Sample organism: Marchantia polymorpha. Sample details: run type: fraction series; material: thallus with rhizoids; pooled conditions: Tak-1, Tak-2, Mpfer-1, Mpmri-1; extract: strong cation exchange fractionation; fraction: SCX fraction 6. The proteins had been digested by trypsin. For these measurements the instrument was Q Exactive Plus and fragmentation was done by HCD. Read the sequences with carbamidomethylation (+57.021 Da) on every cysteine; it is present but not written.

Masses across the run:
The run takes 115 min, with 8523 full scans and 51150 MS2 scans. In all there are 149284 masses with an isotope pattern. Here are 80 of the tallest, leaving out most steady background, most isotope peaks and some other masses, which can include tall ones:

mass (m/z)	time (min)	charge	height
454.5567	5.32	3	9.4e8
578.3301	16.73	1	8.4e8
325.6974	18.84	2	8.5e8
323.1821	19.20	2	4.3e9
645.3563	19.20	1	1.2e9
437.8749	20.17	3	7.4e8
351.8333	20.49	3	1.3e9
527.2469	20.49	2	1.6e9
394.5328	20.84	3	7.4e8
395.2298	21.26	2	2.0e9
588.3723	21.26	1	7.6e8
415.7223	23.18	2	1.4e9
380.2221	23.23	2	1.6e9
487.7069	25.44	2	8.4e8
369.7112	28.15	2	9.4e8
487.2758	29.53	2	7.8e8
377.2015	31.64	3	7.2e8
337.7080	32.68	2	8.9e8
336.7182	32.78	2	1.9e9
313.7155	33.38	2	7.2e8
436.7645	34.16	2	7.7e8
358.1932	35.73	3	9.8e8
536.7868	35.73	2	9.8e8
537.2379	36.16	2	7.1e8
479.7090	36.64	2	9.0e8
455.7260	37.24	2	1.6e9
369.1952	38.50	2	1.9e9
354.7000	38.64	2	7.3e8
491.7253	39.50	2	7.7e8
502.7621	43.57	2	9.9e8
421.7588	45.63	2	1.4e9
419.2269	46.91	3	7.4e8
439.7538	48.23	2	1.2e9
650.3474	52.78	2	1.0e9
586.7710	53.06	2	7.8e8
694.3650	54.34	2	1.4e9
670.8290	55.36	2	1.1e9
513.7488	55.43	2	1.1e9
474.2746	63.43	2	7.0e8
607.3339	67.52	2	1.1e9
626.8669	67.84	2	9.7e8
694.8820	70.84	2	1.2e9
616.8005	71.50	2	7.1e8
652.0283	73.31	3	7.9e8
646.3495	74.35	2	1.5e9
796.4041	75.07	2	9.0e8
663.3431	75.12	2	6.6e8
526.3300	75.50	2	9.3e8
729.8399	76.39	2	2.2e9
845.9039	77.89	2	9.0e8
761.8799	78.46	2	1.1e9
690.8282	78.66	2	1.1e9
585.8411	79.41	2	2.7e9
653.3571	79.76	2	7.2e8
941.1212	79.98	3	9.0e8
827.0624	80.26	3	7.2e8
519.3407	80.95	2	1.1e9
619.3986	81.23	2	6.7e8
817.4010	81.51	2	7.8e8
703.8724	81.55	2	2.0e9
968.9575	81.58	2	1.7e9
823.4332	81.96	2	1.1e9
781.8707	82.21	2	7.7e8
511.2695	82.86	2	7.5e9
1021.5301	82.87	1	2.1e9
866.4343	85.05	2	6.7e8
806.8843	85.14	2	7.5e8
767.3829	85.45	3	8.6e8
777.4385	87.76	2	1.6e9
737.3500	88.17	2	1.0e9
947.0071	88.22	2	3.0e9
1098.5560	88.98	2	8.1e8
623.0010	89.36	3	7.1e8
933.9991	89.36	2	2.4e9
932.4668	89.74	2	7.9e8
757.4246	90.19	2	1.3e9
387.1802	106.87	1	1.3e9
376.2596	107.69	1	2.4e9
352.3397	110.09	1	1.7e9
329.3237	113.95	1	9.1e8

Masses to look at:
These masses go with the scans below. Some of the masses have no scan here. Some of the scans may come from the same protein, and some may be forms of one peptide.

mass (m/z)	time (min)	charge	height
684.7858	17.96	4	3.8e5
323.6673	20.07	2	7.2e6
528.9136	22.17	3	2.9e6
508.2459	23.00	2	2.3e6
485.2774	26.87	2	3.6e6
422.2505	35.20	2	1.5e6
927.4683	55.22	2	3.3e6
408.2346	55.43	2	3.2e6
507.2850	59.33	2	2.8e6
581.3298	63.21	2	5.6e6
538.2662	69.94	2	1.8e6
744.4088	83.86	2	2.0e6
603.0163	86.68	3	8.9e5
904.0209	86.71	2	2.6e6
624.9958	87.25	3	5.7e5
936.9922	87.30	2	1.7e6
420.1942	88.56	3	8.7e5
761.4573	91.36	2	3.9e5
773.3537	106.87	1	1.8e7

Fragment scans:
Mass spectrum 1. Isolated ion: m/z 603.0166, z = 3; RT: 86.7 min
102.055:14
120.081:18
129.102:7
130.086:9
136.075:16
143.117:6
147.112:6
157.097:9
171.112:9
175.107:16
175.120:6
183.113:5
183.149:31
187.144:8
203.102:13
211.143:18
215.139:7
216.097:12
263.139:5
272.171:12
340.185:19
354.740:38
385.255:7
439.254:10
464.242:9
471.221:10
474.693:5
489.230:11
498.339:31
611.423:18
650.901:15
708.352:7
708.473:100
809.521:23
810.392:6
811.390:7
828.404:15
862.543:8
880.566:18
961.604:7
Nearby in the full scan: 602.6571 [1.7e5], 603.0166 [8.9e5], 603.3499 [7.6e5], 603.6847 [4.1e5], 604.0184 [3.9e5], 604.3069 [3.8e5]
What it could be:
- TTNTAPLEVATPILIPR (confidence 99%)
From: FG-GAP repeat-containing protein (AXG93_3786s1190, A0A176VZM5)
Ions assigned: 175.12 is y1, 272.17 is y2, 385.26 is y3, 498.34 is y4, 611.42 is y5, 708.47 is y6, 354.74 is y6^2+, 809.52 is y7, 880.57 is y8, 203.10 is b2, 489.23 is b5, 828.40 is b8, 862.54 is y8-H2O, 650.90 is y12-H2O^2+, 471.22 is b5-H2O, 810.39 is b8-H2O, 811.39 is b8-NH3, 175.11 is a2, 143.12 is internal-VA-CO, 171.11 is internal-VA, 183.15 is internal-PL-CO, 211.14 is internal-PL, 216.10 is internal-TN, 340.19 is internal-PLE, 439.25 is internal-PLEV, 102.06 is imm. E

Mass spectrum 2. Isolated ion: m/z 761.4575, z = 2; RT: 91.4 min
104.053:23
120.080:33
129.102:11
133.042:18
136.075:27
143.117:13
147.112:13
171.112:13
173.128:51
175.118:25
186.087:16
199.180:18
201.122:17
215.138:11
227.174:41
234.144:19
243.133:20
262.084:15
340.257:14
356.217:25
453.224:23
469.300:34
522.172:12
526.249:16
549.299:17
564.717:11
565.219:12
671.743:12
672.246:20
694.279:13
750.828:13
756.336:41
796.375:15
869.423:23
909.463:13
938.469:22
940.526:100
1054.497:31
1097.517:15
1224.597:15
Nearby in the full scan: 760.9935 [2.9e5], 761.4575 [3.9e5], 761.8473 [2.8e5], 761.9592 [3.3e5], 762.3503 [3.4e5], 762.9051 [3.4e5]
What it could be:
- LLLEIPGAMVQPLK (confidence 80%)
From: DUF4704 domain-containing protein (Mp_6g16270, A0AAF6BSM7), if the peptide is right
Ions assigned: 147.11 is y1, 940.53 is y9, 227.17 is b2, 340.26 is b3, 469.30 is b4, 129.10 is y1-H2O, 199.18 is a2, 356.22 is internal-LLE, 104.05 is imm. M

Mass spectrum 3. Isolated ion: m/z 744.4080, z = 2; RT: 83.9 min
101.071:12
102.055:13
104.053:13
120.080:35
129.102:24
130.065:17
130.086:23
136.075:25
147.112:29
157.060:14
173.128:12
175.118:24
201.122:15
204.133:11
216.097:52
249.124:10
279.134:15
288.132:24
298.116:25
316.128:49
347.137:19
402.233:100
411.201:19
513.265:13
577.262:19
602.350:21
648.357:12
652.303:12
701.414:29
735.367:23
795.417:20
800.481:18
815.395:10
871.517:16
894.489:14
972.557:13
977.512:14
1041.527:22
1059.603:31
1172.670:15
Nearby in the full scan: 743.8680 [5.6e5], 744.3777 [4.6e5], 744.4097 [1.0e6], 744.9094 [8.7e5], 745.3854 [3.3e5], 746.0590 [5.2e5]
What it could be:
- EWLSTAVVSIPTGK (confidence 99%)
From: DUF4704 domain-containing protein (Mp_6g16270, A0AAF6BSM7)
Ions assigned: 147.11 is y1, 204.13 is y2, 402.23 is y4, 602.35 is y6, 701.41 is y7, 800.48 is y8, 871.52 is y9, 972.56 is y10, 1059.60 is y11, 1172.67 is y12, 316.13 is b2, 129.10 is y1-H2O, 130.09 is y1-NH3, 298.12 is b2-H2O, 411.20 is b3-H2O, 102.06 is a1, 288.13 is a2, 173.13 is internal-LS-CO, 201.12 is internal-LS
Looks chimeric with: TNMVM[Oxidation]VFGEITTK (2+), giving 216.10 is b2, 347.14 is b3, 648.36 is y6, 795.42 is y7, 894.49 is y8, 1041.53 is y9

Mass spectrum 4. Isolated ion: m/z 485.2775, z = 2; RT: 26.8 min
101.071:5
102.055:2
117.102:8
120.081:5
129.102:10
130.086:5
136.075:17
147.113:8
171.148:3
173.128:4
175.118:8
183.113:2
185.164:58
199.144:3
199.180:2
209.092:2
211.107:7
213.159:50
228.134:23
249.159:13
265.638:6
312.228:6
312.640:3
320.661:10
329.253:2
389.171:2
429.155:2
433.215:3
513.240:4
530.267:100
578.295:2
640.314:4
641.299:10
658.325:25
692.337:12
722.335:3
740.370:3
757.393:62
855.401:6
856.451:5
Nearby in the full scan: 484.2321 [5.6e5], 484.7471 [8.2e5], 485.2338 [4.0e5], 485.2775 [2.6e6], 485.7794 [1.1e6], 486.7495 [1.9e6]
What it could be:
- LVVQPNSGR (confidence 99%)
From: DUF4704 domain-containing protein (Mp_6g16270, A0AAF6BSM7)
Ions assigned: 175.12 is y1, 433.22 is y4, 530.27 is y5, 265.64 is y5^2+, 658.33 is y6, 757.39 is y7, 213.16 is b2, 312.23 is b3, 513.24 is y5-NH3, 640.31 is y6-H2O, 641.30 is y6-NH3, 320.66 is y6-H2O^2+, 740.37 is y7-NH3, 185.16 is a2, 171.15 is internal-VV-CO, 199.14 is internal-VV, 228.13 is internal-VQ, 101.07 is imm. Q

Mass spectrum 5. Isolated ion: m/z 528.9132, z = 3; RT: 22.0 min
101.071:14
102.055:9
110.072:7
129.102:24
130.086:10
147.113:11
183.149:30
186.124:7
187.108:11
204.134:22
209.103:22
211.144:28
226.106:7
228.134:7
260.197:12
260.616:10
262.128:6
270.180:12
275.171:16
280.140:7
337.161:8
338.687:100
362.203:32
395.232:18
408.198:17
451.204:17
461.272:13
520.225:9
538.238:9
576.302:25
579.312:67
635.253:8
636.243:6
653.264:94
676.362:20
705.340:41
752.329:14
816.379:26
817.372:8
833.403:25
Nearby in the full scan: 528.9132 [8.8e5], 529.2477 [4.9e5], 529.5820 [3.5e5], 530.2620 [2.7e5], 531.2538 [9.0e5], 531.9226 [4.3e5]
What it could be:
- HAAGNSDVQEDVSAGK (confidence 99%)
From: FG-GAP repeat-containing protein (AXG93_3786s1190, A0A176VZM5)
Ions assigned: 147.11 is y1, 204.13 is y2, 275.17 is y3, 362.20 is y4, 461.27 is y5, 576.30 is y6, 705.34 is y7, 833.40 is y8, 209.10 is b2, 280.14 is b3, 337.16 is b4, 451.20 is b5, 226.11 is b5^2+, 538.24 is b6, 653.26 is b7, 752.33 is b8, 129.10 is y1-H2O, 130.09 is y1-NH3, 186.12 is y2-H2O, 187.11 is y2-NH3, 816.38 is y8-NH3, 408.20 is y8-H2O^2+, 262.13 is b3-H2O, 520.23 is b6-H2O, 260.62 is b6-H2O^2+, 635.25 is b7-H2O, 228.13 is internal-VQ, 101.07 is imm. Q, 102.06 is imm. E, 110.07 is imm. H

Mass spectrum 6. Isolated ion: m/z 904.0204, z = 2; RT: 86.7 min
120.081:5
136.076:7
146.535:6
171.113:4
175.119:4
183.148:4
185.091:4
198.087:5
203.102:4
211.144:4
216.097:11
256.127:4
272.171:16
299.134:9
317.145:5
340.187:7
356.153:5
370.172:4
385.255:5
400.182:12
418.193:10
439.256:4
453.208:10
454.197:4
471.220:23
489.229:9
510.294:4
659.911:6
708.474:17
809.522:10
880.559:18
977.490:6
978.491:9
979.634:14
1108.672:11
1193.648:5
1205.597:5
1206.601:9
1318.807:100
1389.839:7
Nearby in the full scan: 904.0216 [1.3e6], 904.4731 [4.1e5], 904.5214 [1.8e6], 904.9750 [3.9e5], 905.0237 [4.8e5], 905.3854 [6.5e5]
Same neutral mass as scan 1, at another charge and at about the same time. Shared peaks include scan 1's b2, b5, y1, y2, y3, y6, y7 and y8.
What it could be:
- TTNTAPLEVATPILIPR (confidence 99%)
From: FG-GAP repeat-containing protein (AXG93_3786s1190, A0A176VZM5)
Ions assigned: 175.12 is y1, 272.17 is y2, 385.26 is y3, 708.47 is y6, 809.52 is y7, 880.56 is y8, 979.63 is y9, 1108.67 is y10, 1318.81 is y12, 659.91 is y12^2+, 1389.84 is y13, 203.10 is b2, 317.15 is b3, 418.19 is b4, 489.23 is b5, 185.09 is b2-H2O, 299.13 is b3-H2O, 400.18 is b4-H2O, 471.22 is b5-H2O, 171.11 is internal-VA, 183.15 is internal-PL-CO, 198.09 is internal-TN-H2O, 211.14 is internal-PL, 216.10 is internal-TN, 340.19 is internal-PLE, 439.26 is internal-PLEV, 510.29 is internal-PLEVA

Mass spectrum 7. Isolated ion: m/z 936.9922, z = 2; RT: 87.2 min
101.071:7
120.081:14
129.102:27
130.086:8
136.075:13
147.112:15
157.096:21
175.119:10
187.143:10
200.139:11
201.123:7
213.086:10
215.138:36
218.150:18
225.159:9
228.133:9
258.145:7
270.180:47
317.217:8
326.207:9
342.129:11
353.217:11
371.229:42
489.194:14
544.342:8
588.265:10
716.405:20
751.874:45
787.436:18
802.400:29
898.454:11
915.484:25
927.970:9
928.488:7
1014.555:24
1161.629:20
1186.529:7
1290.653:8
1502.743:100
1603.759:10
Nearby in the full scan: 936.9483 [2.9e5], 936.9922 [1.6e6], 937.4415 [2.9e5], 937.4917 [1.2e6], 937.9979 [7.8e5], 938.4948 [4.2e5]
What it could be:
- GVLTPDEFVQAGDNLVAK (confidence 99%)
From: Autophagy-related protein 3 (Mp_7g11950, A0AAF6BYL4)
Ions assigned: 147.11 is y1, 218.15 is y2, 317.22 is y3, 544.34 is y5, 787.44 is y8, 915.48 is y9, 1014.56 is y10, 1161.63 is y11, 1290.65 is y12, 1502.74 is y14, 751.87 is y14^2+, 802.40 is y15^2+, 157.10 is b2, 270.18 is b3, 371.23 is b4, 130.09 is y1-NH3, 200.14 is y2-H2O, 201.12 is y2-NH3, 898.45 is y9-NH3, 353.22 is b4-H2O, 129.10 is a2, 927.97 is prec-H2O^2+, 187.14 is internal-LT-CO, 213.09 is internal-PD, 215.14 is internal-LT, 228.13 is internal-VQ, 342.13 is internal-PDE, 489.19 is internal-PDEF, 588.27 is internal-PDEFV, 101.07 is imm. Q, 120.08 is imm. F

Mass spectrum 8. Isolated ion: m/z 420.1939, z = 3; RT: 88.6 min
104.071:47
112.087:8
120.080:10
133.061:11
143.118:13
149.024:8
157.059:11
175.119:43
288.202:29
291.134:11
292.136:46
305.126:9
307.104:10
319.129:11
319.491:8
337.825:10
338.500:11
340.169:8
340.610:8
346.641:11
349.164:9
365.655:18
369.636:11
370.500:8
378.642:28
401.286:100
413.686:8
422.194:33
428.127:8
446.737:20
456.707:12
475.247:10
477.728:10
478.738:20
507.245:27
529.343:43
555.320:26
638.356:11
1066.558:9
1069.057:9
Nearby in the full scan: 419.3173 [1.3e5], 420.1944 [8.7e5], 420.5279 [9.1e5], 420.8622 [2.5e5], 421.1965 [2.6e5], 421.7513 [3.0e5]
What it could be: unassigned

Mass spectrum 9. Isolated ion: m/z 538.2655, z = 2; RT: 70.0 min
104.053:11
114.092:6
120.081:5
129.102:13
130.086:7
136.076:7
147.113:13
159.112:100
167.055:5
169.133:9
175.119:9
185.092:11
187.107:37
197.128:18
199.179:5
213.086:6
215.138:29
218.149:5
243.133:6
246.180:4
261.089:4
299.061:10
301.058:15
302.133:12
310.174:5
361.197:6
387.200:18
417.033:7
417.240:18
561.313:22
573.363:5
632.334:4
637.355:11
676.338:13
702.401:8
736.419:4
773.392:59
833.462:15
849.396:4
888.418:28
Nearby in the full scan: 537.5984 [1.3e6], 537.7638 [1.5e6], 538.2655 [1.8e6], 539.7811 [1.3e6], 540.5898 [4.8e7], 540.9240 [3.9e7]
What it could be:
- SVDPDSLWR isolated at M+1 (confidence 99%)
From: DUF4704 domain-containing protein (Mp_6g16270, A0AAF6BSM7)
Ions assigned: 175.12 is y1, 361.20 is y2, 561.31 is y4, 676.34 is y5, 773.39 is y6, 387.20 is y6^2+, 888.42 is y7, 187.11 is b2, 302.13 is b3, 159.11 is a2, 185.09 is internal-DP-CO, 213.09 is internal-DP

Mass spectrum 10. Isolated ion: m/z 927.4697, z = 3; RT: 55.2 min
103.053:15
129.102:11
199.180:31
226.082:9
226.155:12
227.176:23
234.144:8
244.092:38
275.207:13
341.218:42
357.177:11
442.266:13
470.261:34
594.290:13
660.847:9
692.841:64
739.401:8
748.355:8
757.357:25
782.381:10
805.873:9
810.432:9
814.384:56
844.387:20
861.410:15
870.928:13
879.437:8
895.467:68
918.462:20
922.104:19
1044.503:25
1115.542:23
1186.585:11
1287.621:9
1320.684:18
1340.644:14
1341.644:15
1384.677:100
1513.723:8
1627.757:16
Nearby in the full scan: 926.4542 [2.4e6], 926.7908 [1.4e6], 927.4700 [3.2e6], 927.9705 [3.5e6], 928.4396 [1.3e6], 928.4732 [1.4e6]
What it could be: unknown

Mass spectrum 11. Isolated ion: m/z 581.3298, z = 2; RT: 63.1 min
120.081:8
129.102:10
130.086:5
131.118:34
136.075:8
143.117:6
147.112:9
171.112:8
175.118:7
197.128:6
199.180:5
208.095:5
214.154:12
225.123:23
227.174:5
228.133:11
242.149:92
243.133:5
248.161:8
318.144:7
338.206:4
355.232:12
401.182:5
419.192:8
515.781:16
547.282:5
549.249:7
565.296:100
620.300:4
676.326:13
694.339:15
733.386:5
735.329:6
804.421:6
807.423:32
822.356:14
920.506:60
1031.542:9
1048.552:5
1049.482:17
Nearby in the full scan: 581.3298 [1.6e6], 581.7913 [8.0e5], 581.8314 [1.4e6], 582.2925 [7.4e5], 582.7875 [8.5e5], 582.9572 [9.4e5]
What it could be:
- IQILEPGYTK (confidence 99%)
From: FG-GAP repeat-containing protein (AXG93_3786s1190, A0A176VZM5)
Ions assigned: 147.11 is y1, 248.16 is y2, 565.30 is y5, 694.34 is y6, 807.42 is y7, 920.51 is y8, 242.15 is b2, 355.23 is b3, 129.10 is y1-H2O, 130.09 is y1-NH3, 547.28 is y5-H2O, 676.33 is y6-H2O, 1031.54 is y9-NH3, 515.78 is y9-H2O^2+, 225.12 is b2-NH3, 338.21 is b3-NH3, 214.15 is a2, 199.18 is internal-IL-CO, 227.17 is internal-IL, 243.13 is internal-LE, 318.14 is internal-PGY, 419.19 is internal-PGYT, 136.08 is imm. Y

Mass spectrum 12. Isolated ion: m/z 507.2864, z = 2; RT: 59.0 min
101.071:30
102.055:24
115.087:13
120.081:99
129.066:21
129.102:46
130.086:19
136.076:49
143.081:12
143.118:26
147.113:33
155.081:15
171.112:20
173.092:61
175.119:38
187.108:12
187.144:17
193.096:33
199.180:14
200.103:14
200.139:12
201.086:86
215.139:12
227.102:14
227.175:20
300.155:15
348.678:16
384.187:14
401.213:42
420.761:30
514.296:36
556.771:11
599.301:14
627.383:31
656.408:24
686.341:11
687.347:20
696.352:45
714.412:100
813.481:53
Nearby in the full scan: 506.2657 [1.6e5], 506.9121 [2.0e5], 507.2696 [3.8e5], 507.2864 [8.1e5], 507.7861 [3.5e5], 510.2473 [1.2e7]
What it could be:
- AEVSLLPER (confidence 95%)
From: FG-GAP repeat-containing protein (AXG93_3786s1190, A0A176VZM5)
Ions assigned: 175.12 is y1, 401.21 is y3, 514.30 is y4, 627.38 is y5, 714.41 is y6, 813.48 is y7, 201.09 is b2, 300.16 is b3, 384.19 is y3-NH3, 173.09 is a2, 102.06 is imm. E

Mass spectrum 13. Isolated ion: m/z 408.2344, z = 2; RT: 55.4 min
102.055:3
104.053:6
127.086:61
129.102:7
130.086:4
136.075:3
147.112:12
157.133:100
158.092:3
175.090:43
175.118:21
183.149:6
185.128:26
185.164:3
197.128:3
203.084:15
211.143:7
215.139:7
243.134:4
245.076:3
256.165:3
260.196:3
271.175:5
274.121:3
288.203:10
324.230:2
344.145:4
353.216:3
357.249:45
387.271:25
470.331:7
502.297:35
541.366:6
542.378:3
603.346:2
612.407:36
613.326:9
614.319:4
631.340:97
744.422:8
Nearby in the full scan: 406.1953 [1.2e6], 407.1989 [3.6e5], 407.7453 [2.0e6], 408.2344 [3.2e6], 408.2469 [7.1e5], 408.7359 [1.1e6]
What it could be:
- ALEDVLR (confidence 99%)
From: Uncharacterized protein (AXG93_1504s1200, A0A176VN49)
Ions assigned: 175.12 is y1, 288.20 is y2, 387.27 is y3, 502.30 is y4, 631.34 is y5, 744.42 is y6, 185.13 is b2, 158.09 is y1-NH3, 271.18 is y2-NH3, 613.33 is y5-H2O, 614.32 is y5-NH3, 157.13 is a2, 215.14 is internal-LE-CO, 243.13 is internal-LE, 245.08 is internal-ED, 344.15 is internal-EDV, 102.06 is imm. E
Looks chimeric with: AMAALPLK (2+), giving 147.11 is y1, 203.08 is b2, 260.20 is y2, 274.12 is b3, 357.25 is y3, 470.33 is y4, 541.37 is y5, 612.41 is y6

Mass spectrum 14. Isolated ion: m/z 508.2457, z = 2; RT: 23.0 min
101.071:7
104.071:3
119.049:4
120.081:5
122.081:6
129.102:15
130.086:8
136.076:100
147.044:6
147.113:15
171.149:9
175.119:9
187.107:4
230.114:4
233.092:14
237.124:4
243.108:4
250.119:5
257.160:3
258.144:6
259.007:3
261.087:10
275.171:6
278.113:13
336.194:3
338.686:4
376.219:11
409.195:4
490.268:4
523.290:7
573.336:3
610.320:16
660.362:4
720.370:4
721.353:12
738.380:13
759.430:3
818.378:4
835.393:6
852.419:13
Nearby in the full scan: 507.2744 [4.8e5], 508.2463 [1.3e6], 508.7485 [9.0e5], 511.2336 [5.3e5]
What it could be:
- YNQSFTQK (confidence 99%)
From: DUF4704 domain-containing protein (Mp_6g16270, A0AAF6BSM7)
Ions assigned: 147.11 is y1, 275.17 is y2, 376.22 is y3, 523.29 is y4, 610.32 is y5, 738.38 is y6, 852.42 is y7, 278.11 is b2, 129.10 is y1-H2O, 130.09 is y1-NH3, 257.16 is y2-H2O, 258.14 is y2-NH3, 720.37 is y6-H2O, 721.35 is y6-NH3, 835.39 is y7-NH3, 261.09 is b2-NH3, 250.12 is a2, 230.11 is internal-TQ, 243.11 is internal-NQ, 101.07 is imm. Q, 120.08 is imm. F, 136.08 is imm. Y

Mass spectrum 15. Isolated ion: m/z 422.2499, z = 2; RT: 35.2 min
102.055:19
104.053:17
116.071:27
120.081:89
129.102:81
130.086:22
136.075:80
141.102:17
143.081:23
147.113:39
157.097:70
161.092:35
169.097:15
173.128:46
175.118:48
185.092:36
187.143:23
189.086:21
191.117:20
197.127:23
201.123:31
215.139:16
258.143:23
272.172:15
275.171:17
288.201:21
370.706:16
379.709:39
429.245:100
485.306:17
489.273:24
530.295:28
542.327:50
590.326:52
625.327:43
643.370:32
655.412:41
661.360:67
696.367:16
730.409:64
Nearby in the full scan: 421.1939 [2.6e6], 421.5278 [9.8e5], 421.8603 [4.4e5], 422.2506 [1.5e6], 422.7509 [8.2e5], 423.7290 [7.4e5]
What it could be:
- LSLTPGQK (confidence 98%)
From: Fe/B12 periplasmic-binding domain-containing protein (AXG93_4316s1220, A0A176VRZ4)
Ions assigned: 147.11 is y1, 275.17 is y2, 429.25 is y4, 530.30 is y5, 643.37 is y6, 730.41 is y7, 201.12 is b2, 129.10 is y1-H2O, 130.09 is y1-NH3, 258.14 is y2-NH3, 173.13 is a2

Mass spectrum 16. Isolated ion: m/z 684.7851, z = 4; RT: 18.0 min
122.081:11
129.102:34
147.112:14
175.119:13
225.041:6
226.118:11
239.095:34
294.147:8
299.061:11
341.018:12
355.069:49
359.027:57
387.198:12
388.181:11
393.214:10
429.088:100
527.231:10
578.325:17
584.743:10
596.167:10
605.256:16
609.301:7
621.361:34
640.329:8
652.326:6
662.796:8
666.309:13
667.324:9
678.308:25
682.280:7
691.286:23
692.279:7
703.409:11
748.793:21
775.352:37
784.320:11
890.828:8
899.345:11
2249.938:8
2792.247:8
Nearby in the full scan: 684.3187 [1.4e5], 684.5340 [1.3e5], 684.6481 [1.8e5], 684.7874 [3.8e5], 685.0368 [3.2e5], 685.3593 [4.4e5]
What it could be:
- VDKEHGNSADDADGDAEQNDHQPDR isolated at M+1 (confidence 90%)
From: Kri1-like C-terminal domain-containing protein (AXG93_1964s1010, A0A176VV26)
Ions assigned: 175.12 is y1, 387.20 is y3, 652.33 is y5, 605.26 is y10^2+, 691.29 is y12^2+, 748.79 is y13^2+, 784.32 is y14^2+, 899.35 is y16^2+, 609.30 is b5, 666.31 is b6, 527.23 is b10^2+, 584.74 is b11^2+, 682.28 is y12-H2O^2+, 890.83 is y16-NH3^2+

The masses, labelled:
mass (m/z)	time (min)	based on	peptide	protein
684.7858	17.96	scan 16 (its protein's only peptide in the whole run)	VDKEHGNSADDADGDAEQNDHQPDR isolated at M+1	Kri1-like C-terminal domain-containing protein (A0A176VV26) (rests on one peptide)
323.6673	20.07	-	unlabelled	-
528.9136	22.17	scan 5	HAAGNSDVQEDVSAGK	FG-GAP repeat-containing protein (A0A176VZM5)
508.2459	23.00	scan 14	YNQSFTQK	DUF4704 domain-containing protein (A0AAF6BSM7)
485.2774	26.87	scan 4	LVVQPNSGR	DUF4704 domain-containing protein (A0AAF6BSM7)
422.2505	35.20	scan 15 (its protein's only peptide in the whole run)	LSLTPGQK	Fe/B12 periplasmic-binding domain-containing protein (A0A176VRZ4) (rests on one peptide)
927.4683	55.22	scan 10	unlabelled	-
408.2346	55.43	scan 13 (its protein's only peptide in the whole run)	ALEDVLR	Uncharacterized protein (A0A176VN49) (rests on one peptide)
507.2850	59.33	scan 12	AEVSLLPER	FG-GAP repeat-containing protein (A0A176VZM5)
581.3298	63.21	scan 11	IQILEPGYTK	FG-GAP repeat-containing protein (A0A176VZM5)
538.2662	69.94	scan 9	SVDPDSLWR isolated at M+1	DUF4704 domain-containing protein (A0AAF6BSM7)
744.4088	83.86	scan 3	EWLSTAVVSIPTGK	DUF4704 domain-containing protein (A0AAF6BSM7)
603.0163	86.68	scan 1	TTNTAPLEVATPILIPR	FG-GAP repeat-containing protein (A0A176VZM5)
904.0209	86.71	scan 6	TTNTAPLEVATPILIPR	FG-GAP repeat-containing protein (A0A176VZM5)
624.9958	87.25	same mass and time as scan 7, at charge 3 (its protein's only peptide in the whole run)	GVLTPDEFVQAGDNLVAK	Autophagy-related protein 3 (A0AAF6BYL4) (rests on one peptide)
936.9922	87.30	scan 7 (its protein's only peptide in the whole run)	GVLTPDEFVQAGDNLVAK	Autophagy-related protein 3 (A0AAF6BYL4) (rests on one peptide)
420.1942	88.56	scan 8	unlabelled	-
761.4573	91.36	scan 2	LLLEIPGAMVQPLK (uncertain)	DUF4704 domain-containing protein (A0AAF6BSM7), if the peptide is right
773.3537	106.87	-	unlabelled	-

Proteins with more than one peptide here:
- Scans 1, 5, 6, 11 and 12: 4 peptides of FG-GAP repeat-containing protein (AXG93_3786s1190, A0A176VZM5). These scans cover residues 74-83, 95-103, 220-235 and 508-524 of its 702 residues.
- Scans 3, 4, 9 and 14: 4 peptides of DUF4704 domain-containing protein (Mp_6g16270, A0AAF6BSM7). These scans cover residues 316-323, 542-555, 1143-1151 and 3139-3147 of its 3271 residues. Scan 2 may belong here too.